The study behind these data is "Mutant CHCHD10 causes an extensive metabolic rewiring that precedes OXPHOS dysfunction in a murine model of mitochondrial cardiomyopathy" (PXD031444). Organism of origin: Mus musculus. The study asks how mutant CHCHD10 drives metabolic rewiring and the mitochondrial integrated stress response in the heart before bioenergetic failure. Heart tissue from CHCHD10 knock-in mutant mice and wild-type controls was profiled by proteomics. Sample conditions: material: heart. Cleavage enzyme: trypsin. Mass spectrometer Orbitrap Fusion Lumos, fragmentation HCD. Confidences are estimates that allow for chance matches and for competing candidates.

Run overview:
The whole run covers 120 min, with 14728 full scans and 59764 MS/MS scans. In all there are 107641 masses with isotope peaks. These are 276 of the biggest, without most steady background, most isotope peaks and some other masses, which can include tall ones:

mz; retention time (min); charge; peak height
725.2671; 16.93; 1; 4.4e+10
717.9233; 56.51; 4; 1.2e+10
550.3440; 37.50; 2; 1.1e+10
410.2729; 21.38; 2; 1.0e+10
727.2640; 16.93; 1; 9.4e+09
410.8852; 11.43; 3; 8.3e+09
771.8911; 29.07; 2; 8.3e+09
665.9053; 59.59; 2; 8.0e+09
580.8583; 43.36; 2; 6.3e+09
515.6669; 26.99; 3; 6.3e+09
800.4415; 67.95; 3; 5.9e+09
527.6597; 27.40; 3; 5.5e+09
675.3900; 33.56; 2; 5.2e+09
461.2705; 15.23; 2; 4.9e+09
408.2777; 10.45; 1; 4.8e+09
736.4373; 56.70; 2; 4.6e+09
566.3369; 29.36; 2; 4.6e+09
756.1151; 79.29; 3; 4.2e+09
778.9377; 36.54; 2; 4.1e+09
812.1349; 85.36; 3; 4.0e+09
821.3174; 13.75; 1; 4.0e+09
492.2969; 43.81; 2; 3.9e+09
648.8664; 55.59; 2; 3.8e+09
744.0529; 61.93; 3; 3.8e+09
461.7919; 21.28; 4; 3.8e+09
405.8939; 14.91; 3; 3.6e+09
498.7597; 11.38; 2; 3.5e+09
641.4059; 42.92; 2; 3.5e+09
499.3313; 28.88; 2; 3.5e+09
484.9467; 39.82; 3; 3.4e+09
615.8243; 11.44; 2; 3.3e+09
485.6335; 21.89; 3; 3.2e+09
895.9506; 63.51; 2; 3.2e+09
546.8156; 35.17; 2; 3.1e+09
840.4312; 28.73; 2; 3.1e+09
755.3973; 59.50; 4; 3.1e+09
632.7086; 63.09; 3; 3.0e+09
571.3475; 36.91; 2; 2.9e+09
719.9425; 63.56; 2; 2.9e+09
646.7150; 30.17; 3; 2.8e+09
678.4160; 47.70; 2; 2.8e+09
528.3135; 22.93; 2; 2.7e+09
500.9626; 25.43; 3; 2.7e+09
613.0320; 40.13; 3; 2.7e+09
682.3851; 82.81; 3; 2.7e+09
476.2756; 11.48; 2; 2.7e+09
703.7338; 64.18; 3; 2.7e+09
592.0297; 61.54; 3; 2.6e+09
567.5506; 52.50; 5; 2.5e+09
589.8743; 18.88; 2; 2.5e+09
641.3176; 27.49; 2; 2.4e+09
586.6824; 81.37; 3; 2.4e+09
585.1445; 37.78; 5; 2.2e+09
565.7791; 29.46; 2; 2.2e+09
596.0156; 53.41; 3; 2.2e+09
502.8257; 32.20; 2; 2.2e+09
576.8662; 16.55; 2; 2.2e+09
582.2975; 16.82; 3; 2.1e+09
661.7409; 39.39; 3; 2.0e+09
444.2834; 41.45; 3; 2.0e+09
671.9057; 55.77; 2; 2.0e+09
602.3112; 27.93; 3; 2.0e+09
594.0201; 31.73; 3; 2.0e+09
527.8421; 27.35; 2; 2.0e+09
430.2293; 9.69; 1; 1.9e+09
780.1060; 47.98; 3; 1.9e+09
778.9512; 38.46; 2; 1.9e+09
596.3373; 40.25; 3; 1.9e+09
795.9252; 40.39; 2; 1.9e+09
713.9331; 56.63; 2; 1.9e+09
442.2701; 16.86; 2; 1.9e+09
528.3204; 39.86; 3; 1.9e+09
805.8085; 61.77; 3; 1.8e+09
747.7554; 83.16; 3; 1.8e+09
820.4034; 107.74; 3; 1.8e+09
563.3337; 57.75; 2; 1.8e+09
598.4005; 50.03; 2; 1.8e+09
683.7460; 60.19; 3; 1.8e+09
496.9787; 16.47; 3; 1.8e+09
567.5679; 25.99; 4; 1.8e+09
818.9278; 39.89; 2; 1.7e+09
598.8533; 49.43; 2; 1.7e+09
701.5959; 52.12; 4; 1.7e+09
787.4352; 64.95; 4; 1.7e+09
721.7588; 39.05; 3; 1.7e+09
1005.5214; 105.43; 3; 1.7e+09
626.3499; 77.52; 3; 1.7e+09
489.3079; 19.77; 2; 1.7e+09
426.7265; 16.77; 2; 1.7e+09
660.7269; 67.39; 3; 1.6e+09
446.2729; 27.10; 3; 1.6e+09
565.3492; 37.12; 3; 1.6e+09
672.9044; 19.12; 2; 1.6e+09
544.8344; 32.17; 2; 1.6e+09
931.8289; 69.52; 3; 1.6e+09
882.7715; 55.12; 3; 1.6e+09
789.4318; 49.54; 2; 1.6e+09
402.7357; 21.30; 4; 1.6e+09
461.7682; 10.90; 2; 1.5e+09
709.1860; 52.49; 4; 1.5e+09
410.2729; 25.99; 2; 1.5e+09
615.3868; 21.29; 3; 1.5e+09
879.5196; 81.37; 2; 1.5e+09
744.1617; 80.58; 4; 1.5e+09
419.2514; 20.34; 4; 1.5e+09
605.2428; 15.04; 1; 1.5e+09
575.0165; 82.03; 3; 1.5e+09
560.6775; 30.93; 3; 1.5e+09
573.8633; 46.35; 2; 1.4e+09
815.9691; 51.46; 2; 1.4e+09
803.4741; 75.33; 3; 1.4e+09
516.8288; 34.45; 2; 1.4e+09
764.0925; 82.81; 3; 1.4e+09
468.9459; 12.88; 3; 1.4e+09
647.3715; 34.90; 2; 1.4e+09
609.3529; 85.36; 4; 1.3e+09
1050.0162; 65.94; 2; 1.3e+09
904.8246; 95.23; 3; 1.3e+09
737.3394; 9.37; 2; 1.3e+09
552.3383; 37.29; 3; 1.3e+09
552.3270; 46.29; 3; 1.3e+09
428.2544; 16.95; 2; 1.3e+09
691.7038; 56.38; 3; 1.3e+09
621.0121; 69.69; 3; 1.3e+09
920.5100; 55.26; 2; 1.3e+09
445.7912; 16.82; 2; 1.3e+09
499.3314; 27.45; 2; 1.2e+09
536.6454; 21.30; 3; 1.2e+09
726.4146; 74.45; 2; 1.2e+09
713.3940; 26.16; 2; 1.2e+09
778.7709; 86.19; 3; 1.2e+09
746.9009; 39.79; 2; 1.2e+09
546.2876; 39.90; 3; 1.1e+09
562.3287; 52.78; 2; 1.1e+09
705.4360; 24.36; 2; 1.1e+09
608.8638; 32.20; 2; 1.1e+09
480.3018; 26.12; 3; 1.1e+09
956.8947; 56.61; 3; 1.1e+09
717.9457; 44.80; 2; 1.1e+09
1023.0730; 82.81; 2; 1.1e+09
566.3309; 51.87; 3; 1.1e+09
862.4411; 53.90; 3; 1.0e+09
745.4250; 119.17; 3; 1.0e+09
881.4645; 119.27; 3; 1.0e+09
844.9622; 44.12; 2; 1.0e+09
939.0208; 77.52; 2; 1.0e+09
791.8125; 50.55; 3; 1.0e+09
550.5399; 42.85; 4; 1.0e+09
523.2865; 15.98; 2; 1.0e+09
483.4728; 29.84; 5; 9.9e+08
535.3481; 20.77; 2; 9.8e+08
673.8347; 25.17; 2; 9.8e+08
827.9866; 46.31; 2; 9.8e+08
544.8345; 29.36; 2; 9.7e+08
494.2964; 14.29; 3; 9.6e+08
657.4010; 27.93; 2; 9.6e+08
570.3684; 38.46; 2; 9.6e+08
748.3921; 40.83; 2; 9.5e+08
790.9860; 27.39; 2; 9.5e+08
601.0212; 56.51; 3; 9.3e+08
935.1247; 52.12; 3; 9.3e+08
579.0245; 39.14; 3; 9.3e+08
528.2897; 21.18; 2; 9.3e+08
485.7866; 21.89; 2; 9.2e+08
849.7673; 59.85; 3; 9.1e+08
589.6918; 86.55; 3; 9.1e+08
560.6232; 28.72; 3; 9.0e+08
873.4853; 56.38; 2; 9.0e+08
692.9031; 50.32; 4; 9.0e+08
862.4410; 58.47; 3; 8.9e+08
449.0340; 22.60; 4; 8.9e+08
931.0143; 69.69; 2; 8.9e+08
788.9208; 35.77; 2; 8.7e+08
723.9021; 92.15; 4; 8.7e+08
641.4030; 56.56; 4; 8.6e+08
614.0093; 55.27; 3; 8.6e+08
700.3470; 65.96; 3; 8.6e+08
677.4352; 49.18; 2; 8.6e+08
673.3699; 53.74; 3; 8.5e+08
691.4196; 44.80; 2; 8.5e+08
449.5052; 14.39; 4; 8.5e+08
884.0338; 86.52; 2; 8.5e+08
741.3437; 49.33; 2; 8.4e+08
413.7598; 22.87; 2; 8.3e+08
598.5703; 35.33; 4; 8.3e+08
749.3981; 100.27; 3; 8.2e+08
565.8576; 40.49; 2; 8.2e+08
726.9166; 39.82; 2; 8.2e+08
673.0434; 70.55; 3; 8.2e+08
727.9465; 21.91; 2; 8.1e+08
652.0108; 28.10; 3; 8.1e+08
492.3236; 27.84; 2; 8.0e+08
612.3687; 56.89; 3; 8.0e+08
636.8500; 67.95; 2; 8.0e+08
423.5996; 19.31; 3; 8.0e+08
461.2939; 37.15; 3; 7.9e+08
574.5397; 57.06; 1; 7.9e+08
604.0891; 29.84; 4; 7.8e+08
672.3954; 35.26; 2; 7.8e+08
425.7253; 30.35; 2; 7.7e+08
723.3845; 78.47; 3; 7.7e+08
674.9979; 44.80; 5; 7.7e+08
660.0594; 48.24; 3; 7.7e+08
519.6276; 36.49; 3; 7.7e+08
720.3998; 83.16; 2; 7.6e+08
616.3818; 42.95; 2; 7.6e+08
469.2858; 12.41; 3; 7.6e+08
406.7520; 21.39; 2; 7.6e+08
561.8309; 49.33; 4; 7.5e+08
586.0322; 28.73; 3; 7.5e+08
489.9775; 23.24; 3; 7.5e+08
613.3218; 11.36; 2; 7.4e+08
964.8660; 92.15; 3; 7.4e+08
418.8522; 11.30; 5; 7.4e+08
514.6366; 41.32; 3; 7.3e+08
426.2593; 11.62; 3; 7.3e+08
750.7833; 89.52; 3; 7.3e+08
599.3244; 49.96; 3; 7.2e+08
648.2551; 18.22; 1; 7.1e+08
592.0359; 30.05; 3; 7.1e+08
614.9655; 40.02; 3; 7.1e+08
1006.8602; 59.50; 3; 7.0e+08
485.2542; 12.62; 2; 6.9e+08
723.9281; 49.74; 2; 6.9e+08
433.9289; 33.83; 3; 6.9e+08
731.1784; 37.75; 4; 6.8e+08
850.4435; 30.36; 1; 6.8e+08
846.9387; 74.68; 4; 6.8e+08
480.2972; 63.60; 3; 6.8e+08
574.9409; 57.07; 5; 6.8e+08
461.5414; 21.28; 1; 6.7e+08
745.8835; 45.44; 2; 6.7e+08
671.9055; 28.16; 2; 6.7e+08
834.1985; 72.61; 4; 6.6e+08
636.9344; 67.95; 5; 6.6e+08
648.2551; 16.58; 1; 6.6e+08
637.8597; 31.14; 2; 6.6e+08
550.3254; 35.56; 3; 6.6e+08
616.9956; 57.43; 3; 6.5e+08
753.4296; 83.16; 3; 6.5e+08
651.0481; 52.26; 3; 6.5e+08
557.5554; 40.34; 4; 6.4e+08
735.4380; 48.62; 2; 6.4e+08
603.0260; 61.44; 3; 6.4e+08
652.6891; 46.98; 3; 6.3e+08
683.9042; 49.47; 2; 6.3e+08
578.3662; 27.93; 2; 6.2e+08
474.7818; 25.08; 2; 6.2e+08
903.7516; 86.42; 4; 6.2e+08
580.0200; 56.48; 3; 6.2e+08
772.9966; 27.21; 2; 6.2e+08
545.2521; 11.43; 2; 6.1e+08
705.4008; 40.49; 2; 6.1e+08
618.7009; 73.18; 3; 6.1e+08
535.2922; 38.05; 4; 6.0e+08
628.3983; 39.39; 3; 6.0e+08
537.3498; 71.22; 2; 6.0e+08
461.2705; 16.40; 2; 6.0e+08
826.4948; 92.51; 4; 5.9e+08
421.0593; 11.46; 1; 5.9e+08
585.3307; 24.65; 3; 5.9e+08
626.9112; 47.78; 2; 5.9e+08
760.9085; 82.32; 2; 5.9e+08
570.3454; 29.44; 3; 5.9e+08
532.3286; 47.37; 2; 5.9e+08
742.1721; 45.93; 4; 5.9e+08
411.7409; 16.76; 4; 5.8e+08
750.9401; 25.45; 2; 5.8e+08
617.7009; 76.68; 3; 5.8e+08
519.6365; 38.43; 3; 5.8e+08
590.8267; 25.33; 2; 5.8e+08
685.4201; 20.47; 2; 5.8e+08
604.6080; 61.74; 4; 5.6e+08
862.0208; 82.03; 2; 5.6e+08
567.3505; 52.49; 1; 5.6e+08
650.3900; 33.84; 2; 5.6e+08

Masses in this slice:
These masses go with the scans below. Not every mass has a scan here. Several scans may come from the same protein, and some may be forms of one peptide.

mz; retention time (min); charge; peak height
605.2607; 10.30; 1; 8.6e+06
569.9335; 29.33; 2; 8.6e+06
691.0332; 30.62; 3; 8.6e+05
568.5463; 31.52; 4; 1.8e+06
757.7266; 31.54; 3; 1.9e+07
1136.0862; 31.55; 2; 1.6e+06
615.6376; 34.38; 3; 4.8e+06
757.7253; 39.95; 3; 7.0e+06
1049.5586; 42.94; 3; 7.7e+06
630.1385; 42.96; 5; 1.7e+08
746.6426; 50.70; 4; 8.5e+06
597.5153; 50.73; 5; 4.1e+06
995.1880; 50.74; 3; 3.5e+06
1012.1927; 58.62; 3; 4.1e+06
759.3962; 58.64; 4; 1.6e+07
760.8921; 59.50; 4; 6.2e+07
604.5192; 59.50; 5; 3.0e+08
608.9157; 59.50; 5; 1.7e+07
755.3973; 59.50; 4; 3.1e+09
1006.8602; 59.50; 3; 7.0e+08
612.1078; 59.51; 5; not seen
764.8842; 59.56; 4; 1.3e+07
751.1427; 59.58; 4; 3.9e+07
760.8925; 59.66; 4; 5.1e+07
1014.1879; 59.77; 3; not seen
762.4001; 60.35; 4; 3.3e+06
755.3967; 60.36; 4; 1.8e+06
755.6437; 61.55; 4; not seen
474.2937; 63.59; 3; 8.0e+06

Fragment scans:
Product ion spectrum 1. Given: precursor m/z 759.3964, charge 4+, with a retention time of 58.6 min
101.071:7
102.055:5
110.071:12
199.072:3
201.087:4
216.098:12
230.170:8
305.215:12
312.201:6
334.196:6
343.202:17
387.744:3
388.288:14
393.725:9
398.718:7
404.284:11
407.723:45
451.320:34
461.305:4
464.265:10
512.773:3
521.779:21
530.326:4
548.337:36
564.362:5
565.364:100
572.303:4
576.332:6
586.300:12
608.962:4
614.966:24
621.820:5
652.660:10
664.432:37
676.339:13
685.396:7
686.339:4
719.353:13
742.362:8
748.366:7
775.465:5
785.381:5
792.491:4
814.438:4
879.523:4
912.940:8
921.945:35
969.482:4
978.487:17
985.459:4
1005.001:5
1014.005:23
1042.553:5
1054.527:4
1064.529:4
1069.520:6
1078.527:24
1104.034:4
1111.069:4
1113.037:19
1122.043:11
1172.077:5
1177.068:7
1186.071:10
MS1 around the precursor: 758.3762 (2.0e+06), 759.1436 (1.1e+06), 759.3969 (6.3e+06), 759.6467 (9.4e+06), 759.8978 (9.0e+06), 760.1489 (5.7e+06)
Putative IDs: not identified

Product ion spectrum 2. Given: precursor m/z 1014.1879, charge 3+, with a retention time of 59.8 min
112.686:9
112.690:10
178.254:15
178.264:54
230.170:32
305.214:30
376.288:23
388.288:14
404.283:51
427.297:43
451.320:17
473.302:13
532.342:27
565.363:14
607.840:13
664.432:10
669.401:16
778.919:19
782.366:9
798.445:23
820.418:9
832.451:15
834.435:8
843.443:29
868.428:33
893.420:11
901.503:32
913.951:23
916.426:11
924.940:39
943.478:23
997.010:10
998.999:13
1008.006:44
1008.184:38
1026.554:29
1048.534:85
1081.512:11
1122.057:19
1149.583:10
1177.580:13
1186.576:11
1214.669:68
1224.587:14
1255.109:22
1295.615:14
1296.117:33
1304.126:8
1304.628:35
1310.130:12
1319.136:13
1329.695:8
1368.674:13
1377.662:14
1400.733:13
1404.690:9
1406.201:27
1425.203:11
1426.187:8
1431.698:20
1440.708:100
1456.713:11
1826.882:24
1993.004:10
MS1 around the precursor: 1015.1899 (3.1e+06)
Putative IDs:
#1 (tmtpro)-VQHELDEAEERADIAESQVNK(tmtpro) plus a sodium ion in place of a proton (+21.982 Da), site not determined: 90%
Annotation:
451.320  y1
565.363  y2
664.432  y3
1214.669  y8
607.840  y8^2
1329.695  y9
1400.733  y10
778.919  y11^2
843.443  y12^2
943.478  y14^2
1008.006  y15^2
1122.057  y17^2
1186.576  y18^2
1255.109  y19^2
1319.136  y20^2
404.283  b1
532.342  b2
669.401  b3
798.445  b4
1026.554  b6
1826.882  b13
913.951  b13^2
1081.512  b16^2
1295.615  b20^2
834.435  y12-H2O^2
998.999  y15-H2O^2
1177.580  y18-H2O^2
1310.130  y20-H2O^2
1993.004  b15-H2O
997.010  b15-H2O^2
376.288  a1
1008.184  parent-H2O^3
305.214  cleaved tag
1296.117  b20^2 13C

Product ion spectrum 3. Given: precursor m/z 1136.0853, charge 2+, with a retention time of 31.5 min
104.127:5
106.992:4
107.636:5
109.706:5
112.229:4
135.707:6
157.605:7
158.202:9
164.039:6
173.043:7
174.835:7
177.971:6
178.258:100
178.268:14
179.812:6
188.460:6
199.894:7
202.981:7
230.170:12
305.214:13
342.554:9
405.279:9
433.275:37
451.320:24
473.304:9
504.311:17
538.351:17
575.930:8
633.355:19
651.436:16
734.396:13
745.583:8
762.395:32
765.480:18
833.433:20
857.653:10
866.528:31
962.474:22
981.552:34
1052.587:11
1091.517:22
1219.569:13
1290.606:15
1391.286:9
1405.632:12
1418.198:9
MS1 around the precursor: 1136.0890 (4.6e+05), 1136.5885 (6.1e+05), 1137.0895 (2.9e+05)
Putative IDs:
#1 (tmtpro)-QAEEAEEQAN(deam)TNLSK(tmtpro): 99%
Annotation:
451.320  y1
538.351  y2
651.436  y3
765.480  y4
866.528  y5
981.552  y6
1052.587  y7
433.275  b1
504.311  b2
633.355  b3
762.395  b4
833.433  b5
962.474  b6
1091.517  b7
1219.569  b8
1290.606  b9
1405.632  b10
405.279  a1
734.396  a4
305.214  cleaved tag

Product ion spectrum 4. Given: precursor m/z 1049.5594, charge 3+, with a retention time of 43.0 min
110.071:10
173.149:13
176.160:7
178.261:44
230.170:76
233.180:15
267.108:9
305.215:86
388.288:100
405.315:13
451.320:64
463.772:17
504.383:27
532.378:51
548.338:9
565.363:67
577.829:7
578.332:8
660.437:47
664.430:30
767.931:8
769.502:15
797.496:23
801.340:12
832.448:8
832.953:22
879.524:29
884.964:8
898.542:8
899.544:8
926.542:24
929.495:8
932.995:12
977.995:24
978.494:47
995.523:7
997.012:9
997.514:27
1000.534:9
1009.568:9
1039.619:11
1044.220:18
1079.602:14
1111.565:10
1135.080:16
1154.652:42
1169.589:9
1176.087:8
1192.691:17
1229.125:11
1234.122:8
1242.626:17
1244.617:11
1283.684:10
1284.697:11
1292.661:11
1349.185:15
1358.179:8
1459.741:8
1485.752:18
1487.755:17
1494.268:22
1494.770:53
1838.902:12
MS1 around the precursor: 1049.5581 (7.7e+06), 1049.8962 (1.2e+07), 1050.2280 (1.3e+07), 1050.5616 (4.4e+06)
Relative to scan 2, the neutral mass is about 106.11 Da heavier. Recurring here: that scan's y1, y2 and y3.
Putative IDs:
#1 K(tmtpro)VQHELDEAEERADIAESQVNK(tmtpro): 90%
#2 (tmtpro)-KVQHELDEAEERADIAESQVNK(tmtpro): 10%
Localization is not certain.
Annotation (top candidate):
451.320  y1
565.363  y2
664.430  y3
879.524  y5
1079.602  y7
1192.691  y8
767.931  y11^2
832.448  y12^2
997.012  y15^2
532.378  b2
660.437  b3
797.496  b4
926.542  b5
463.772  b5^2
1039.619  b6
1154.652  b7
577.829  b7^2
1283.684  b8
884.964  b12^2
977.995  b14^2
548.338  y2-NH3
1349.185  y21-NH3^2
1169.589  b18-NH3^2
405.315  a1
504.383  a2
769.502  a4
898.542  a5
267.108  internal-HE
110.071  immonium H
305.215  cleaved tag
578.332  b7^2 13C
899.544  a5 13C
978.494  b14^2 13C
1284.697  b8 13C

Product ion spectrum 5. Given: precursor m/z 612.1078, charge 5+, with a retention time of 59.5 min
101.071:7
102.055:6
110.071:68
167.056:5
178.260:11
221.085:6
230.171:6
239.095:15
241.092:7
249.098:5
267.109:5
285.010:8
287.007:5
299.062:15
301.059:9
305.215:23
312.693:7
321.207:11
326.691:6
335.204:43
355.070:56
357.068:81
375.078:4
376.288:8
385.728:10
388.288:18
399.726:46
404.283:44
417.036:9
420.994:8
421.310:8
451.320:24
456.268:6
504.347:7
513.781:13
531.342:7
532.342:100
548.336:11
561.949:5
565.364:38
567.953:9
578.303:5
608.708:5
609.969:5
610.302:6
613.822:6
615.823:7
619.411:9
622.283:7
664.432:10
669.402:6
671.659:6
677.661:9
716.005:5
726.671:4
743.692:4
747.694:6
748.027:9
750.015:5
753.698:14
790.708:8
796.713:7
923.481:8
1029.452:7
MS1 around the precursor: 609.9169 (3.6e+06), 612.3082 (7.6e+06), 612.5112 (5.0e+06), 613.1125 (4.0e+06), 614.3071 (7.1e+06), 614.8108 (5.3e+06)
Compared with scan 2, this peptide measures about 15.96 Da heavier. Recurring here: scan 2's b1, b2, b3, y1, y2 and y3. Moved by the same mass, divided by the ion's charge: that scan's y8^2 to 615.823.
Putative IDs:
#1 (tmtpro)-VQHELDEAEERADIAESQVNK(tmtpro), carrying a calcium ion in place of two protons (+37.947 Da) at an undetermined site: 90%
Annotation:
451.320  y1
565.364  y2
664.432  y3
615.823  y8^2
567.953  y12^3
677.661  y15^3
716.005  y16^3
753.698  y17^3
796.713  y18^3
404.283  b1
532.342  b2
669.402  b3
335.204  b3^2
399.726  b4^2
456.268  b5^2
513.781  b6^2
578.303  b7^2
613.822  b8^2
726.671  b16^3
548.336  y2-NH3
326.691  b3-NH3^2
376.288  a1
504.347  a2
608.708  parent-NH3^5
249.098  internal-HE-H2O
267.109  internal-HE
101.071  immonium Q
102.055  immonium E
110.071  immonium H
305.215  cleaved tag

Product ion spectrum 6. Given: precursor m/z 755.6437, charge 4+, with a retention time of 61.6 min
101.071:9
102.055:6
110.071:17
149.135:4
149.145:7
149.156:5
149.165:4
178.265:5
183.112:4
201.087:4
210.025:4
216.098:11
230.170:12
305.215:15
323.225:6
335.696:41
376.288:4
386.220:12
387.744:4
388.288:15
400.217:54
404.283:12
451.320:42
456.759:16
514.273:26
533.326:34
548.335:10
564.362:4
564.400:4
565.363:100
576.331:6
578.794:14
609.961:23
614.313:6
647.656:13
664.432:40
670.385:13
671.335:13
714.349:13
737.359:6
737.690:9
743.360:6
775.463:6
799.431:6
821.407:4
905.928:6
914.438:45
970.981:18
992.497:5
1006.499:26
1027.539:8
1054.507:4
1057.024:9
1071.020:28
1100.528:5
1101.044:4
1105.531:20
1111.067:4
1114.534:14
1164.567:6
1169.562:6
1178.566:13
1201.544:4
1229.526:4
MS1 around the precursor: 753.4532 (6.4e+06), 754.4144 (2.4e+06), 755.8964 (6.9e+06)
Against scan 2, this peptide measures about 21.00 Da lighter. Shared peaks include that scan's b1, y1, y2 and y3. Moved by the same mass, divided by the ion's charge: that scan's b16^2 to 1071.020.
Putative IDs:
#1 (tmtpro)-VQ(deam)HELDEAEERADIAESQVNK(tmtpro): 99%
Annotation:
451.320  y1
565.363  y2
664.432  y3
1111.067  y17^2
404.283  b1
533.326  b2
670.385  b3
335.696  b3^2
799.431  b4
400.217  b4^2
456.759  b5^2
1027.539  b6
514.273  b6^2
578.794  b7^2
614.313  b8^2
743.360  b10^2
821.407  b11^2
914.438  b13^2
609.961  b13^3
970.981  b14^2
647.656  b14^3
1006.499  b15^2
671.335  b15^3
1071.020  b16^2
714.349  b16^3
1114.534  b17^2
1178.566  b18^2
548.335  y2-NH3
775.463  y4-NH3
905.928  b13-NH3^2
1105.531  b17-H2O^2
1169.562  b18-H2O^2
376.288  a1
201.087  internal-EA
216.098  internal-SQ
101.071  immonium Q
102.055  immonium E
110.071  immonium H
305.215  cleaved tag

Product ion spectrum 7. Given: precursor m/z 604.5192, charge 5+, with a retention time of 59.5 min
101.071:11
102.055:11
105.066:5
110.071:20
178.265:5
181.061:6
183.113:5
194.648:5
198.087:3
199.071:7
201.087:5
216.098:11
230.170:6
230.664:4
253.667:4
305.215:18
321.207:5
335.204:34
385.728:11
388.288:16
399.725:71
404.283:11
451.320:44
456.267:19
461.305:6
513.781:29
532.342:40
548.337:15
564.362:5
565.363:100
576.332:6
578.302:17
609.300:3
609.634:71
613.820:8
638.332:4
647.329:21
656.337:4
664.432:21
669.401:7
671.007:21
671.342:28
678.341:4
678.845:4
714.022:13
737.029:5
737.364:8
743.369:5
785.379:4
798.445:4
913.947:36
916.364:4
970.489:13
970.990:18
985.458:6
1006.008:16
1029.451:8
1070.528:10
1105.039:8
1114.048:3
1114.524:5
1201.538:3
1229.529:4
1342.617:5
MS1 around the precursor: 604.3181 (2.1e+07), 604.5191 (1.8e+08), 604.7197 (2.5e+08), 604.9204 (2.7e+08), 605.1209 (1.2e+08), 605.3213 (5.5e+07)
Relative to scan 6, the neutral mass is about 0.99 Da lighter. Shared peaks include that scan's b1, y1, y2 and y3. Moved by the same mass, divided by the ion's charge: that scan's b2 to 532.342, b3 to 669.401, b3^2 to 335.204, b4 to 798.445, b4^2 to 399.725.
Putative IDs:
#1 (tmtpro)-VQHELDEAEERADIAESQVNK(tmtpro): 99%
Annotation:
451.320  y1
565.363  y2
664.432  y3
404.283  b1
532.342  b2
669.401  b3
335.204  b3^2
798.445  b4
399.725  b4^2
456.267  b5^2
513.781  b6^2
578.302  b7^2
613.820  b8^2
678.341  b9^2
913.947  b13^2
609.634  b13^3
970.489  b14^2
647.329  b14^3
1006.008  b15^2
671.007  b15^3
1070.528  b16^2
714.022  b16^3
1114.048  b17^2
548.337  y2-NH3
1105.039  b17-H2O^2
198.087  internal-SQ-H2O
201.087  internal-EA
216.098  internal-SQ
101.071  immonium Q
102.055  immonium E
110.071  immonium H
305.215  cleaved tag
671.342  b15^3 13C
678.845  b9^2 13C
970.990  b14^2 13C

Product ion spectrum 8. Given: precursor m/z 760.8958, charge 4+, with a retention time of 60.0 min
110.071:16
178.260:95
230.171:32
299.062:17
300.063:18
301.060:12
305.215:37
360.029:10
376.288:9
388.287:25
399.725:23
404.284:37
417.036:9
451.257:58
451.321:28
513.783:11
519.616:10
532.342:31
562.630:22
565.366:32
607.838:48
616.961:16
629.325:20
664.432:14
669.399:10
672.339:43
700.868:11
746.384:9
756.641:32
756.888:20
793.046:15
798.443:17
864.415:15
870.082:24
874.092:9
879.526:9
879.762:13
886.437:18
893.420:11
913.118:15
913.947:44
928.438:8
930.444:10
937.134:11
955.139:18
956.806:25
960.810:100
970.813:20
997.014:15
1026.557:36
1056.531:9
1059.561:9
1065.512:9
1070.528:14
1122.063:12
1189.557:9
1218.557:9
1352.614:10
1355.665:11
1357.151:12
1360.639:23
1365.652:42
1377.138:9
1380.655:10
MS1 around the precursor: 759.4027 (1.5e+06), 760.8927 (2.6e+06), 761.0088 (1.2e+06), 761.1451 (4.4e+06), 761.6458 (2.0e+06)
Same neutral mass as scan 2, at another charge and at about the same time. The peaks in common include that scan's b4, b6, b13^2, y1, y2, y3, y8^2 and y17^2.
Putative IDs:
#1 (tmtpro)-VQHELDEAEERADIAESQVNK(tmtpro) with a sodium ion in place of a proton (+21.982 Da) (unlocalised): 90%
Annotation:
451.321  y1
565.366  y2
664.432  y3
879.526  y5
607.838  y8^2
700.868  y10^2
519.616  y11^3
562.630  y12^3
629.325  y14^3
672.339  y15^3
1065.512  y16^2
1122.063  y17^2
879.762  y20^3
404.284  b1
532.342  b2
669.399  b3
798.443  b4
399.725  b4^2
1026.557  b6
513.783  b6^2
913.947  b13^2
793.046  b18^3
376.288  a1
756.641  parent-NH3^4
110.071  immonium H
305.215  cleaved tag
756.888  parent-NH3^4 13C

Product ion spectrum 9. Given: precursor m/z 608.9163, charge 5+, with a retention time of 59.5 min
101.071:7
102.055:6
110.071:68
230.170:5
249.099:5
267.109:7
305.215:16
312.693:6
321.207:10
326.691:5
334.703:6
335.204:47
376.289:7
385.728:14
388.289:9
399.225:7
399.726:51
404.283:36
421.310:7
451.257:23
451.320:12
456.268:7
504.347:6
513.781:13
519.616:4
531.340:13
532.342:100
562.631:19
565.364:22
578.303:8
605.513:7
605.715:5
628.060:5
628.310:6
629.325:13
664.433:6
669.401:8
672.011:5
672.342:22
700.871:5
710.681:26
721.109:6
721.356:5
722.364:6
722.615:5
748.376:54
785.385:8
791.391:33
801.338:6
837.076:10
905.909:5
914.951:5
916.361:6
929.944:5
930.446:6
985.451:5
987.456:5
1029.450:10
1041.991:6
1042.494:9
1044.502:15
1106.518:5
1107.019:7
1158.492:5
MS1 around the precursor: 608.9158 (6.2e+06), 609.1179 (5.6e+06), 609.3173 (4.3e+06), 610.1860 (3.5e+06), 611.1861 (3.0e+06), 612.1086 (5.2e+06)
Same neutral mass as scan 2, in a different charge state and at about the same time. Shared peaks include that scan's b1, b2, b3, y1, y2 and y3.
Putative IDs:
#1 (tmtpro)-VQHELDEAEERADIAESQVNK(tmtpro) with a sodium ion in place of a proton (+21.982 Da); the site is not settled: 90%
Annotation:
451.320  y1
565.364  y2
664.433  y3
700.871  y10^2
519.616  y11^3
562.631  y12^3
629.325  y14^3
672.342  y15^3
710.681  y16^3
748.376  y17^3
791.391  y18^3
837.076  y19^3
404.283  b1
532.342  b2
669.401  b3
335.204  b3^2
399.726  b4^2
456.268  b5^2
513.781  b6^2
578.303  b7^2
721.356  b16^3
326.691  b3-NH3^2
376.289  a1
504.347  a2
605.513  parent-NH3^5
249.099  internal-HE-H2O
267.109  internal-HE
101.071  immonium Q
102.055  immonium E
110.071  immonium H
305.215  cleaved tag
605.715  parent-NH3^5 13C

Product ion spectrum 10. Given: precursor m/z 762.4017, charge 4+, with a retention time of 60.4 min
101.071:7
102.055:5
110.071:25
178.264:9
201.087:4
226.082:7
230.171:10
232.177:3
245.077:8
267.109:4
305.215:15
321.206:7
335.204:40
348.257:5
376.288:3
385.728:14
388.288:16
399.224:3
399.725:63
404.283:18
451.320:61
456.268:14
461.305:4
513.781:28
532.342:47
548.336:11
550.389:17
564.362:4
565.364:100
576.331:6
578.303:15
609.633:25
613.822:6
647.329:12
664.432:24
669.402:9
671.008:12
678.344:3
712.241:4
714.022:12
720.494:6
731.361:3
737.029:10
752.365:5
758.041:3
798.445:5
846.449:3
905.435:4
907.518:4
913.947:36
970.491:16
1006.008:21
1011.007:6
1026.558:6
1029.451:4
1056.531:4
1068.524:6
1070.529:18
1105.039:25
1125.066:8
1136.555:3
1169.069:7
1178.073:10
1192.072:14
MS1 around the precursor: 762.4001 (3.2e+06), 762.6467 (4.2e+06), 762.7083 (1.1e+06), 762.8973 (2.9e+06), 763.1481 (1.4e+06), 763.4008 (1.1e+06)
Against scan 7, the neutral mass is about 28.02 Da heavier. The peaks in common include scan 7's b14^3, b15^2, b15^3, b16^2, b16^3, y1, y2 and y3.
Putative IDs:
#1 (tmtpro)-VQHELDEAEERADIAES(fo)QVNK(tmtpro): 90%
Annotation:
451.320  y1
565.364  y2
664.432  y3
907.518  y5
846.449  y12^2
1011.007  y15^2
1068.524  y16^2
1125.066  y17^2
404.283  b1
532.342  b2
669.402  b3
335.204  b3^2
798.445  b4
399.725  b4^2
456.268  b5^2
1026.558  b6
513.781  b6^2
578.303  b7^2
613.822  b8^2
678.344  b9^2
913.947  b13^2
609.633  b13^3
970.491  b14^2
647.329  b14^3
1006.008  b15^2
671.008  b15^3
1070.529  b16^2
714.022  b16^3
752.365  b17^3
1192.072  b18^2
548.336  y2-NH3
905.435  b13-NH3^2
376.288  a1
201.087  internal-EA
245.077  internal-DE
267.109  internal-HE
101.071  immonium Q
102.055  immonium E
110.071  immonium H
305.215  cleaved tag

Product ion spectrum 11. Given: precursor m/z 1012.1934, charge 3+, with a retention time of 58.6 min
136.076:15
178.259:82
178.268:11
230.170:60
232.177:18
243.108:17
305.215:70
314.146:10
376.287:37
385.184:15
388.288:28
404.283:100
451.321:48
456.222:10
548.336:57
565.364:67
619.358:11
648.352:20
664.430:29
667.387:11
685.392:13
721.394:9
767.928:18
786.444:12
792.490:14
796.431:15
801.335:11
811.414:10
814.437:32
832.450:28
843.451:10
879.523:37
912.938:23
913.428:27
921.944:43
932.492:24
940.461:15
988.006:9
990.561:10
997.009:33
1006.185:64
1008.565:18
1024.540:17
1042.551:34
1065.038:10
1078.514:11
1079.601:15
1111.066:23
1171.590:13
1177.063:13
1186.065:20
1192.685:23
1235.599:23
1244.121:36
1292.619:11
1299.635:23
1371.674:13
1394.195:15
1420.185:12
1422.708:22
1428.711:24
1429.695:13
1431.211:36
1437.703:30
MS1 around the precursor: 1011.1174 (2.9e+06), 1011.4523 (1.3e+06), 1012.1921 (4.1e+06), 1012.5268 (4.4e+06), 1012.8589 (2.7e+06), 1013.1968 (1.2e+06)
Putative IDs: unidentified

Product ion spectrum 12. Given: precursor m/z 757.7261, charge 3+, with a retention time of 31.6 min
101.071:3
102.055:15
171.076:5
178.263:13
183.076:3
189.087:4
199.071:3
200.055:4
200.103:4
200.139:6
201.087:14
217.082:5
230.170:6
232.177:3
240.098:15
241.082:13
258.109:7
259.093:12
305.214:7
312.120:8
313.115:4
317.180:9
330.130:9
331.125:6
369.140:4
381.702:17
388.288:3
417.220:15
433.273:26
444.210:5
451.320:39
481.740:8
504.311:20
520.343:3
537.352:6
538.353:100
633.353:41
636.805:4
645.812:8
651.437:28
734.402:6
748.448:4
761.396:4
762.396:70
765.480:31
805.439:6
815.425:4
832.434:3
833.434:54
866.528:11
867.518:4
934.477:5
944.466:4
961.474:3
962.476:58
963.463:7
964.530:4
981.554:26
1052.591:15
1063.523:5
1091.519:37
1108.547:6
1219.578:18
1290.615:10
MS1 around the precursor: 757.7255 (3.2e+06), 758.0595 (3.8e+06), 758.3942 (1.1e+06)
Same neutral mass as scan 3, in a different charge state and at about the same time. Recurring here: that scan's b9, y1, y2, y3, y4, y5, y6 and y7.
Putative IDs:
#1 (tmtpro)-QAEEAEEQAN(deam)TNLSK(tmtpro): 95%
Annotation:
451.320  y1
538.353  y2
651.437  y3
765.480  y4
866.528  y5
981.554  y6
1052.591  y7
433.273  b1
504.311  b2
633.353  b3
762.396  b4
833.434  b5
962.476  b6
1091.519  b7
1219.578  b8
1290.615  b9
520.343  y2-H2O
748.448  y4-NH3
964.530  y6-NH3
815.425  b5-H2O
944.466  b6-H2O
734.402  a4
805.439  a5
934.477  a6
1063.523  a7
183.076  internal-AE-H2O
189.087  internal-N(deam)T-CO
199.071  internal-N(deam)T-H2O
200.103  internal-QA
201.087  internal-AE
217.082  internal-N(deam)T
240.098  internal-EQ-H2O
241.082  internal-EE-H2O
258.109  internal-EQ
259.093  internal-EE
312.120  internal-AEE-H2O
313.115  internal-N(deam)TN-H2O
330.130  internal-AEE
331.125  internal-N(deam)TN
444.210  internal-N(deam)TNL
101.071  immonium Q
102.055  immonium E
305.214  cleaved tag

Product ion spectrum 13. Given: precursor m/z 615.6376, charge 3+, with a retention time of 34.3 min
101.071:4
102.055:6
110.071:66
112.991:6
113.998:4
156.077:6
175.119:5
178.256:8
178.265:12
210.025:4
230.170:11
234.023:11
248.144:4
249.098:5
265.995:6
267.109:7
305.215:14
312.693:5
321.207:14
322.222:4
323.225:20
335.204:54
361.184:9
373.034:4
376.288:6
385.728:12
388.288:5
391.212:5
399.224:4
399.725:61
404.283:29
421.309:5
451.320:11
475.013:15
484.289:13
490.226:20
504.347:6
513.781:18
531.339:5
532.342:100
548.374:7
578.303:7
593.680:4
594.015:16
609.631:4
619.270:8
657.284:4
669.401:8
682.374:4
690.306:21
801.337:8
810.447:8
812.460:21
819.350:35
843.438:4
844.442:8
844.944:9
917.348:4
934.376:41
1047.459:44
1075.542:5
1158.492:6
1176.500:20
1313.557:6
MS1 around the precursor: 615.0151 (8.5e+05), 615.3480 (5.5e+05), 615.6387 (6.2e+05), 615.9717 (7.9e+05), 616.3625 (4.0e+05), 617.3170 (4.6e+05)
Against scan 7, the neutral mass is about 1173.67 Da lighter. The peaks in common include that scan's b1, b2, b3, b3^2, b4^2, b6^2 and b7^2.
Putative IDs:
#1 (tmtpro)-VQHELDEAEERAD: 99%
Annotation:
361.184  y3
490.226  y4
619.270  y5
690.306  y6
819.350  y7
934.376  y8
1047.459  y9
1176.500  y10
1313.557  y11
657.284  y11^2
404.283  b1
532.342  b2
669.401  b3
335.204  b3^2
399.725  b4^2
513.781  b6^2
578.303  b7^2
801.337  y7-H2O
917.348  y8-NH3
1158.492  y10-H2O
391.212  b4-NH3^2
376.288  a1
504.347  a2
609.631  parent-H2O^3
249.098  internal-HE-H2O
267.109  internal-HE
101.071  immonium Q
102.055  immonium E
110.071  immonium H
305.215  cleaved tag

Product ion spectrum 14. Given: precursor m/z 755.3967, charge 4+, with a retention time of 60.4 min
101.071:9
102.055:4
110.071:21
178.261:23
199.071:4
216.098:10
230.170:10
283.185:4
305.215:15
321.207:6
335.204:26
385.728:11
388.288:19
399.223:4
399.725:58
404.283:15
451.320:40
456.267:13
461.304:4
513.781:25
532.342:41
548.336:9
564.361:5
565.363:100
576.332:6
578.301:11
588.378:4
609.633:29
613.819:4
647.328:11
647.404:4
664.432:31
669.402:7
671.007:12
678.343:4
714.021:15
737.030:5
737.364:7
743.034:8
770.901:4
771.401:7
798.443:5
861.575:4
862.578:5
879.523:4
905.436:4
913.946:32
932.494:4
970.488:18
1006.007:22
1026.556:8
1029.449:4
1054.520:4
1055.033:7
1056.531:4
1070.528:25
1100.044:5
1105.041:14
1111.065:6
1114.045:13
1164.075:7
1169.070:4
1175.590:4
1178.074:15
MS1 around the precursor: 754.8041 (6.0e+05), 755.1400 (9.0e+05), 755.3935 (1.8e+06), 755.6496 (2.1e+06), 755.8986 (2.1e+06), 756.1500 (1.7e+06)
Same neutral mass as scan 7, at another charge. Recurring here: scan 7's b15^2, b15^3, b16^2, b16^3, b17^2, y1, y2 and y3.
Putative IDs:
#1 (tmtpro)-VQHELDEAEERADIAESQVNK(tmtpro): 99%
Annotation:
451.320  y1
565.363  y2
283.185  y2^2
664.432  y3
879.523  y5
932.494  y14^2
1054.520  y16^2
1111.065  y17^2
1175.590  y18^2
404.283  b1
532.342  b2
669.402  b3
335.204  b3^2
798.443  b4
399.725  b4^2
456.267  b5^2
1026.556  b6
513.781  b6^2
578.301  b7^2
613.819  b8^2
678.343  b9^2
913.946  b13^2
609.633  b13^3
970.488  b14^2
647.328  b14^3
1006.007  b15^2
671.007  b15^3
1070.528  b16^2
714.021  b16^3
1114.045  b17^2
743.034  b17^3
1178.074  b18^2
548.336  y2-NH3
647.404  y3-NH3
905.436  b13-NH3^2
1105.041  b17-H2O^2
1169.070  b18-H2O^2
216.098  internal-SQ
101.071  immonium Q
102.055  immonium E
110.071  immonium H
305.215  cleaved tag

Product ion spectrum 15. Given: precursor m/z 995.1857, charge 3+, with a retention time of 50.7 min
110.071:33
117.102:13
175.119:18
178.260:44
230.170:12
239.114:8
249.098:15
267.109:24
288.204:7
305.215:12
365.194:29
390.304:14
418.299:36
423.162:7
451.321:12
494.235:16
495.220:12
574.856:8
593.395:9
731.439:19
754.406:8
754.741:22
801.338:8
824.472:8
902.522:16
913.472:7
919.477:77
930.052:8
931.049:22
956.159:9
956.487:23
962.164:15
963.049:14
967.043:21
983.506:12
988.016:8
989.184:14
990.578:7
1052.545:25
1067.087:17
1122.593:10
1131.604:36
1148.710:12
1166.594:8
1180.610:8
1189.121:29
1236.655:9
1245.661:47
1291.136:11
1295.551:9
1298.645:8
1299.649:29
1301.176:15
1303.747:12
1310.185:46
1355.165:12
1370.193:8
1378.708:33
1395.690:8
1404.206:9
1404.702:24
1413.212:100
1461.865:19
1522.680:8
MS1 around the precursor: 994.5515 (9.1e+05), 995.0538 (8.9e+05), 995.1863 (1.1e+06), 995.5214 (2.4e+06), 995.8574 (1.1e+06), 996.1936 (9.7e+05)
Putative IDs:
#1 VQHELDEAEERADIAESQVNK(tmtpro)LR: 99%
Annotation:
175.119  y1
288.204  y2
1148.710  y7
574.856  y7^2
1461.865  y10
731.439  y10^2
824.472  y12^2
902.522  y13^2
967.043  y14^2
1067.087  y16^2
1131.604  y17^2
1189.121  y18^2
1245.661  y19^2
1310.185  y20^2
1378.708  y21^2
919.477  y21^3
962.164  y22^3
365.194  b3
494.235  b4
1522.680  b13
1122.593  y17-H2O^2
1180.610  y18-NH3^2
1236.655  y19-H2O^2
1301.176  y20-H2O^2
1370.193  y21-NH3^2
989.184  parent-H2O^3
239.114  internal-HE-CO
249.098  internal-HE-H2O
267.109  internal-HE
495.220  internal-HELD
110.071  immonium H
305.215  cleaved tag

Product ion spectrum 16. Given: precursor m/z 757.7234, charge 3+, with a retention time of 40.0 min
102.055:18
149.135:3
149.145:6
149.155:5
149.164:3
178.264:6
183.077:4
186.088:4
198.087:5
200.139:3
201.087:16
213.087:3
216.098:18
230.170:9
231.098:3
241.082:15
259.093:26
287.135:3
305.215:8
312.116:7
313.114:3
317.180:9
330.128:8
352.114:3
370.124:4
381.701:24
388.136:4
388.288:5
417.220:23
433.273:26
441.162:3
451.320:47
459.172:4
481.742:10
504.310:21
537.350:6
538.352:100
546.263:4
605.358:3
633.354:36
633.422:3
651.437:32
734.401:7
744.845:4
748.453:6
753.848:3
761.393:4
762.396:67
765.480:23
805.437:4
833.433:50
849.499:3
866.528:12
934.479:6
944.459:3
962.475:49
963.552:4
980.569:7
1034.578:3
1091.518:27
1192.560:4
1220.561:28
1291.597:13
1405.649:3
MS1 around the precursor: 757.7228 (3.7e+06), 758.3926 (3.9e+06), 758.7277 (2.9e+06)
The same neutral mass as scan 3, at another charge, but 8 min later. A modification may sit on another residue here, which would move the fragments between the two sites. Recurring here: that scan's b6, b7, b10, y1, y2, y3, y4 and y5.
Putative IDs:
#1 (tmtpro)-QAEEAEEQ(deam)ANTNLSK(tmtpro): 99%
Annotation:
451.320  y1
538.352  y2
651.437  y3
765.480  y4
866.528  y5
980.569  y6
433.273  b1
504.310  b2
633.354  b3
762.396  b4
833.433  b5
962.475  b6
1091.518  b7
1220.561  b8
1291.597  b9
1405.649  b10
633.422  y3-H2O
748.453  y4-NH3
849.499  y5-NH3
963.552  y6-NH3
1034.578  y7-NH3
944.459  b6-H2O
605.358  a3
734.401  a4
805.437  a5
934.479  a6
1192.560  a8
183.077  internal-AE-H2O
186.088  internal-AN
198.087  internal-NT-H2O
201.087  internal-AE
216.098  internal-NT
231.098  internal-EE-CO
241.082  internal-EE-H2O
259.093  internal-EE
287.135  internal-ANT
312.116  internal-AEE-H2O
330.128  internal-AEE
370.124  internal-EEQ(deam)-H2O
388.136  internal-EEQ(deam)
459.172  internal-EEAE
102.055  immonium E
305.215  cleaved tag

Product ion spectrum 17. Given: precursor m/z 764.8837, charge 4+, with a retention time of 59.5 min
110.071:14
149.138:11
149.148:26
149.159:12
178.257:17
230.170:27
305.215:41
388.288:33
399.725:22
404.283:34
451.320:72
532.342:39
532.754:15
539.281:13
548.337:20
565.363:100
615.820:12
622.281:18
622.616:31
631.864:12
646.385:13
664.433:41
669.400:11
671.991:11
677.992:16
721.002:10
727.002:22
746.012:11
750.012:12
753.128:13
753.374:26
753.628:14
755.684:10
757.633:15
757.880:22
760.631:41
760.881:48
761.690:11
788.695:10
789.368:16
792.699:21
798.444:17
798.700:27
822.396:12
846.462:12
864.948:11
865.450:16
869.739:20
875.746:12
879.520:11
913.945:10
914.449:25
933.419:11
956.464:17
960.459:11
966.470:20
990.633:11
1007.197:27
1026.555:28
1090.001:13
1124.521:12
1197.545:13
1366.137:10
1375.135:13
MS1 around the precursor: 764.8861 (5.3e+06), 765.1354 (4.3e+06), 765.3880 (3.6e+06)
Same neutral mass as scan 5, in a different charge state and at about the same time. A modification may sit on another residue here, which would move the fragments between the two sites. Recurring here: that scan's b1, b2, b3, b4^2, y1, y2 and y3.
Putative IDs:
#1 (tmtpro)-VQHELDEAEERADIAESQVNK(tmtpro) plus a calcium ion in place of two protons (+37.947 Da), site not determined: 90%
Annotation:
451.320  y1
565.363  y2
664.433  y3
879.520  y5
404.283  b1
532.342  b2
669.400  b3
798.444  b4
399.725  b4^2
1026.555  b6
622.281  b13^3
755.684  b17^3
548.337  y2-NH3
760.631  parent-NH3^4
110.071  immonium H
305.215  cleaved tag
622.616  b13^3 13C
760.881  parent-NH3^4 13C

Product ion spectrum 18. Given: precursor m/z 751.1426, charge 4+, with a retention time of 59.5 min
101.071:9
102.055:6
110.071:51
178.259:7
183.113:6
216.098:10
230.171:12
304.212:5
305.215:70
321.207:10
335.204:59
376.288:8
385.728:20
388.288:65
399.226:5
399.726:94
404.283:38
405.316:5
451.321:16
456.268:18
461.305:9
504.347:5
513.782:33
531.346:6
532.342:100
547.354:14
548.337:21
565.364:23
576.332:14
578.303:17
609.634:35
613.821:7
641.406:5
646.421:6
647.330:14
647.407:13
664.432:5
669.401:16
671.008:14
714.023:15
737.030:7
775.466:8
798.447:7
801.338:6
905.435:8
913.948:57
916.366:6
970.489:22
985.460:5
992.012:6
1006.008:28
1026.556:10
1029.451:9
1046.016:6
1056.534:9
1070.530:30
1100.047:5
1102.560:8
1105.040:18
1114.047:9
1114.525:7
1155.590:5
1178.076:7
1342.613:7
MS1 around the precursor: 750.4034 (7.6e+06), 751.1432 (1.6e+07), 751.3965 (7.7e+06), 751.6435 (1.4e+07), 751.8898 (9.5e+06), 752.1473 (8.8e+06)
Relative to scan 14, the neutral mass is about 17.02 Da lighter. Shared peaks include scan 14's b15^2, b15^3, b16^2, b16^3, b17^2, y1, y2 and y3. Moved by the same mass, divided by the ion's charge: scan 14's y16^2 to 1046.016, y17^2 to 1102.560.
Putative IDs:
#1 (tmtpro)-VQHELDEAEERADIAESQ(-nh3)VNK(tmtpro): 50%
#2 (tmtpro)-VQHELDEAEERADIAESQVN(-nh3)K(tmtpro): 20%
Localization is not certain.
Annotation (top candidate):
451.321  y1
565.364  y2
664.432  y3
775.466  y4
1046.016  y16^2
1102.560  y17^2
404.283  b1
532.342  b2
669.401  b3
335.204  b3^2
798.447  b4
399.726  b4^2
456.268  b5^2
1026.556  b6
513.782  b6^2
1155.590  b7
578.303  b7^2
613.821  b8^2
913.948  b13^2
609.634  b13^3
970.489  b14^2
647.330  b14^3
1006.008  b15^2
671.008  b15^3
1070.530  b16^2
714.023  b16^3
1114.047  b17^2
547.354  y2-H2O
548.337  y2-NH3
646.421  y3-H2O
647.407  y3-NH3
905.435  b13-NH3^2
1105.040  b17-H2O^2
376.288  a1
504.347  a2
641.406  a3
101.071  immonium Q
102.055  immonium E
110.071  immonium H
305.215  cleaved tag

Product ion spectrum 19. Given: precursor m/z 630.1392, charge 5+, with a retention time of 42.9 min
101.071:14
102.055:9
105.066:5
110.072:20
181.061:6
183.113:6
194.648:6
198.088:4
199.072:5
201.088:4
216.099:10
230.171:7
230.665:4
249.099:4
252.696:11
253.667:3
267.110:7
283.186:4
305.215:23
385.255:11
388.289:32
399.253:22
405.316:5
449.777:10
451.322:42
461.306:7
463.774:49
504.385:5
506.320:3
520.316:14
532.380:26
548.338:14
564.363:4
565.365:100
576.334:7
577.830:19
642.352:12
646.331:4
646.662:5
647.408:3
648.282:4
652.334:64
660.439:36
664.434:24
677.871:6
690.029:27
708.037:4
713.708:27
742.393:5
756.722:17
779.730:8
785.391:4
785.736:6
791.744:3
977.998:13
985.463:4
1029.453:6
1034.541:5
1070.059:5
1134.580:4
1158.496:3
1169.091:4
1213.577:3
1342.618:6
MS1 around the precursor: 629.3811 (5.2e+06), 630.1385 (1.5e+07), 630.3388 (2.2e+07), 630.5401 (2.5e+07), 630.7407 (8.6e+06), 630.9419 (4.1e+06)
Same neutral mass as scan 4, in a different charge state and at about the same time. A modification may sit on another residue here, which would move the fragments between the two sites. Shared peaks include that scan's b2, b3, b5^2, b7^2, b14^2, y1, y2 and y3.
Putative IDs:
#1 (tmtpro)-KVQHELDEAEERADIAESQVNK(tmtpro): 55%
#2 K(tmtpro)VQHELDEAEERADIAESQVNK(tmtpro): 40%
Localization is not certain.
Annotation (top candidate):
451.322  y1
565.365  y2
283.186  y2^2
664.434  y3
532.380  b2
660.439  b3
399.253  b4^2
463.774  b5^2
520.316  b6^2
577.830  b7^2
642.352  b8^2
677.871  b9^2
742.393  b10^2
977.998  b14^2
652.334  b14^3
1034.541  b15^2
690.029  b15^3
1070.059  b16^2
713.708  b16^3
1134.580  b17^2
756.722  b17^3
785.736  b18^3
548.338  y2-NH3
647.408  y3-NH3
1169.091  b18-H2O^2
405.316  a1
504.385  a2
198.088  internal-SQ-H2O
201.088  internal-EA
216.099  internal-SQ
249.099  internal-HE-H2O
267.110  internal-HE
101.071  immonium Q
102.055  immonium E
110.072  immonium H
305.215  cleaved tag

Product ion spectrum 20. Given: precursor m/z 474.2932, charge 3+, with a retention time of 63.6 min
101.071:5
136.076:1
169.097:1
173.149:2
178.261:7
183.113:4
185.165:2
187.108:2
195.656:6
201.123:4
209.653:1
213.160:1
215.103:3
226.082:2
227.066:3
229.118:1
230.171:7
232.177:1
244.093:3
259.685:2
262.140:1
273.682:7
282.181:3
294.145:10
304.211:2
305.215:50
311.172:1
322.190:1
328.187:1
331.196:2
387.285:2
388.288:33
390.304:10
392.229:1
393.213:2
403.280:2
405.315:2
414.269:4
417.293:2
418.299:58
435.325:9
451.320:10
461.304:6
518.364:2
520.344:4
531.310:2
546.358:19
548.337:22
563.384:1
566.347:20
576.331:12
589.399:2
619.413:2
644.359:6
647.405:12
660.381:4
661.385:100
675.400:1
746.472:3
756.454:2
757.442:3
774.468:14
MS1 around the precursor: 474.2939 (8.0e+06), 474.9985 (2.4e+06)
Putative IDs: none found

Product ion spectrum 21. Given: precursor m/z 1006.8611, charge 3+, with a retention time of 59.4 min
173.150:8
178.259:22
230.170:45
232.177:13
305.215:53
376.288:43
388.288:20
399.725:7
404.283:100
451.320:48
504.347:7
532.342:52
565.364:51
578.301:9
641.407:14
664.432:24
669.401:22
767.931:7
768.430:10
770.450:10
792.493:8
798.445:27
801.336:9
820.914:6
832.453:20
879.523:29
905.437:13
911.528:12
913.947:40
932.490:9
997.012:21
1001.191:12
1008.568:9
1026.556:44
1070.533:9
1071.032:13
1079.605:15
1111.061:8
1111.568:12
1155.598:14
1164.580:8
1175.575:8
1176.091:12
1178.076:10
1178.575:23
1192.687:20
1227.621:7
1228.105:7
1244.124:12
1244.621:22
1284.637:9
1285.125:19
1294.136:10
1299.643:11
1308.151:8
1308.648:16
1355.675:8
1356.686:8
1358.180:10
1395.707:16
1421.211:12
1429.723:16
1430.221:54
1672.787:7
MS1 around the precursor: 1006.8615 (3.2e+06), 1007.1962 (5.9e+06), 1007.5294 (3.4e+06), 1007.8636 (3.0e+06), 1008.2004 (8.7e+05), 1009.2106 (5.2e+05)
Same neutral mass as scan 7, at another charge and at about the same time. The peaks in common include scan 7's b4, b4^2, b7^2, b13^2, b16^2, y1, y2 and y3.
Putative IDs:
#1 (tmtpro)-VQHELDEAEERADIAESQVNK(tmtpro): 99%
Annotation:
451.320  y1
565.364  y2
664.432  y3
792.493  y4
879.523  y5
1008.568  y6
1079.605  y7
1192.687  y8
767.931  y11^2
832.453  y12^2
932.490  y14^2
997.012  y15^2
1111.061  y17^2
1244.124  y19^2
1308.151  y20^2
404.283  b1
532.342  b2
669.401  b3
798.445  b4
399.725  b4^2
911.528  b5
1026.556  b6
1155.598  b7
578.301  b7^2
1355.675  b9
820.914  b11^2
913.947  b13^2
1070.533  b16^2
1178.076  b18^2
1284.637  b20^2
1299.643  y20-NH3^2
905.437  b13-NH3^2
376.288  a1
504.347  a2
641.407  a3
770.450  a4
1001.191  parent-NH3^3
305.215  cleaved tag
768.430  y11^2 13C
1071.032  b16^2 13C
1111.568  y17^2 13C
1178.575  b18^2 13C
1244.621  y19^2 13C
1308.648  y20^2 13C
1356.686  b9 13C

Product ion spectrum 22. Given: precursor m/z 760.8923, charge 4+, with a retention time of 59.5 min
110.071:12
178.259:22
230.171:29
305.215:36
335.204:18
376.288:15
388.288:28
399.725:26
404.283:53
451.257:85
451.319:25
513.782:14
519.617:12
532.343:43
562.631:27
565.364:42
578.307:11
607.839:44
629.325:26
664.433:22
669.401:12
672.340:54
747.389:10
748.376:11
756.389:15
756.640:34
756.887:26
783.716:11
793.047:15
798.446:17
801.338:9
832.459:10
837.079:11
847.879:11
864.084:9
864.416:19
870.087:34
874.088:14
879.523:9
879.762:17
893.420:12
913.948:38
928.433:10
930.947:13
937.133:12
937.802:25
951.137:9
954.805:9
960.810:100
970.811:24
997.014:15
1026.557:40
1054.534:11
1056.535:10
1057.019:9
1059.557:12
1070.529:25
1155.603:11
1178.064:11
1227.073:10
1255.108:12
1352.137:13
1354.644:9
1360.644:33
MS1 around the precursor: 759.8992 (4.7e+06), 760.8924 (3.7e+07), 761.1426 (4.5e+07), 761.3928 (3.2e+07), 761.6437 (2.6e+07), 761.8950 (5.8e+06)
Same neutral mass as scan 2, at another charge and at about the same time. The peaks in common include that scan's b4, b6, b13^2, y1, y2, y3, y8^2 and y19^2.
Putative IDs:
#1 (tmtpro)-VQHELDEAEERADIAESQVNK(tmtpro) plus a sodium ion in place of a proton (+21.982 Da), site not determined: 90%
Annotation:
451.319  y1
565.364  y2
664.433  y3
879.523  y5
607.839  y8^2
519.617  y11^3
562.631  y12^3
629.325  y14^3
672.340  y15^3
748.376  y17^3
1255.108  y19^2
837.079  y19^3
879.762  y20^3
404.283  b1
532.343  b2
669.401  b3
335.204  b3^2
798.446  b4
399.725  b4^2
1026.557  b6
513.782  b6^2
1155.603  b7
578.307  b7^2
913.948  b13^2
793.047  b18^3
864.084  b20^3
1178.064  y18-NH3^2
376.288  a1
756.389  parent-H2O^4
756.640  parent-NH3^4
110.071  immonium H
305.215  cleaved tag
756.887  parent-NH3^4 13C
864.416  b20^3 13C

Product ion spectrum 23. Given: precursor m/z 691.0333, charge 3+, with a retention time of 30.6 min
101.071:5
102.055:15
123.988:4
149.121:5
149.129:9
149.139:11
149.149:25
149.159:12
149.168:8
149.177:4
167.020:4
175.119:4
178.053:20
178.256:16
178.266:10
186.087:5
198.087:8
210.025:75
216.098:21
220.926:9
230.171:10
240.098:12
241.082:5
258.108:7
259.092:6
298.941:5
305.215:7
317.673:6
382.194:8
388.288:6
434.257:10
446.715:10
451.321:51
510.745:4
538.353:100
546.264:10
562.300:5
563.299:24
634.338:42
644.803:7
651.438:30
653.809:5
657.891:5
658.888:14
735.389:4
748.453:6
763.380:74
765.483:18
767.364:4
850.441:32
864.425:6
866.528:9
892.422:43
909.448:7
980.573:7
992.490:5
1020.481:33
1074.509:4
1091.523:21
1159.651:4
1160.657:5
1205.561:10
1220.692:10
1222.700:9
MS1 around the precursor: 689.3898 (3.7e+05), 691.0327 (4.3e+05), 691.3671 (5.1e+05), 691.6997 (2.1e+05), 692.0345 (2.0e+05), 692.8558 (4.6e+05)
Against scan 16, this peptide measures about 200.07 Da lighter. Shared peaks include scan 16's y1, y2, y3, y4, y5 and y6. Moved by the same mass: scan 16's b8 to 1020.481 (b6 here), b9 to 1091.523 (b7 here), b10 to 1205.561 (b8 here).
Putative IDs:
#1 (tmtpro)-EEAEEQANTNLSK(tmtpro): 99%
Annotation:
451.321  y1
538.353  y2
651.438  y3
765.483  y4
866.528  y5
980.573  y6
434.257  b1
563.299  b2
634.338  b3
763.380  b4
892.422  b5
1020.481  b6
1091.523  b7
1205.561  b8
748.453  y4-NH3
735.389  a4
864.425  a5
992.490  a6
186.087  internal-AN
198.087  internal-NT-H2O
216.098  internal-NT
240.098  internal-EQ-H2O
241.082  internal-EE-H2O
258.108  internal-EQ
259.092  internal-EE
101.071  immonium Q
102.055  immonium E
305.215  cleaved tag

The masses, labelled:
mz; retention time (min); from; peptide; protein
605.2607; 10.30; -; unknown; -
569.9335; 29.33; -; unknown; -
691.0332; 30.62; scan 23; (tmtpro)-EEAEEQANTNLSK(tmtpro); Myh6 (or a close relative)
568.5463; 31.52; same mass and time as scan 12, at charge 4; (tmtpro)-QAEEAEEQAN(deam)TNLSK(tmtpro); Myh6 (or a close relative)
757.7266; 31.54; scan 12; (tmtpro)-QAEEAEEQAN(deam)TNLSK(tmtpro); Myh6 (or a close relative)
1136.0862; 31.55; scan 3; (tmtpro)-QAEEAEEQAN(deam)TNLSK(tmtpro); Myh6 (or a close relative)
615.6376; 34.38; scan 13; (tmtpro)-VQHELDEAEERAD; Myh6 (or a close relative)
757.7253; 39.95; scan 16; (tmtpro)-QAEEAEEQ(deam)ANTNLSK(tmtpro); Myh6 (or a close relative)
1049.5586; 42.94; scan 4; K(tmtpro)VQHELDEAEERADIAESQVNK(tmtpro) (site uncertain); Myh6 (or a close relative)
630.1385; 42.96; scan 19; (tmtpro)-KVQHELDEAEERADIAESQVNK(tmtpro) (site uncertain); Myh6 (or a close relative)
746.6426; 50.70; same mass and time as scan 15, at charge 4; VQHELDEAEERADIAESQVNK(tmtpro)LR; Myh6 (or a close relative)
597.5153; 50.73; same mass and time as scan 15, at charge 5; VQHELDEAEERADIAESQVNK(tmtpro)LR; Myh6 (or a close relative)
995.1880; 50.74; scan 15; VQHELDEAEERADIAESQVNK(tmtpro)LR; Myh6 (or a close relative)
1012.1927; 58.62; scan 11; unknown; -
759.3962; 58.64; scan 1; unknown; -
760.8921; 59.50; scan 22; (tmtpro)-VQHELDEAEERADIAESQVNK(tmtpro) with a sodium ion in place of a proton (+21.982 Da) (unlocalised); Myh6 (or a close relative)
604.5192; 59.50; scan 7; (tmtpro)-VQHELDEAEERADIAESQVNK(tmtpro); Myh6 (or a close relative)
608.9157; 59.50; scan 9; (tmtpro)-VQHELDEAEERADIAESQVNK(tmtpro) with a sodium ion in place of a proton (+21.982 Da); the site is not settled; Myh6 (or a close relative)
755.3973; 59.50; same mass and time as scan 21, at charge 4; (tmtpro)-VQHELDEAEERADIAESQVNK(tmtpro); Myh6 (or a close relative)
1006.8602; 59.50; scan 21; (tmtpro)-VQHELDEAEERADIAESQVNK(tmtpro); Myh6 (or a close relative)
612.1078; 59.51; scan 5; (tmtpro)-VQHELDEAEERADIAESQVNK(tmtpro) plus a calcium ion in place of two protons (+37.947 Da), site not determined; Myh6 (or a close relative)
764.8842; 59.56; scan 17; (tmtpro)-VQHELDEAEERADIAESQVNK(tmtpro) with a calcium ion in place of two protons (+37.947 Da) (unlocalised); Myh6 (or a close relative)
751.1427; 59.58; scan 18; (tmtpro)-VQHELDEAEERADIAESQ(-nh3)VNK(tmtpro) (uncertain); Myh6 (or a close relative), if the peptide is right
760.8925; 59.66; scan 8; (tmtpro)-VQHELDEAEERADIAESQVNK(tmtpro) + a sodium ion in place of a proton (+21.982 Da) (site open); Myh6 (or a close relative)
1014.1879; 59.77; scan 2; (tmtpro)-VQHELDEAEERADIAESQVNK(tmtpro) + a sodium ion in place of a proton (+21.982 Da) (site open); Myh6 (or a close relative)
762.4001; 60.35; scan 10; (tmtpro)-VQHELDEAEERADIAES(fo)QVNK(tmtpro); Myh6 (or a close relative)
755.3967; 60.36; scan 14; (tmtpro)-VQHELDEAEERADIAESQVNK(tmtpro); Myh6 (or a close relative)
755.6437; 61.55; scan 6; (tmtpro)-VQ(deam)HELDEAEERADIAESQVNK(tmtpro); Myh6 (or a close relative)
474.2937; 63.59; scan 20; unknown; -

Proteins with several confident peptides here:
- Scans 2, 3, 4, 5, 6, 7, 8, 9, 10, 12, 13, 14, 15, 16, 17, 19, 21, 22 and 23: 6 peptides of Myosin-6 (Myh6, Q02566). These scans cover residues 1883-1897 and 1900-1923 of its 1938 residues. Each could also come from a close relative. Scan 18 may belong here too.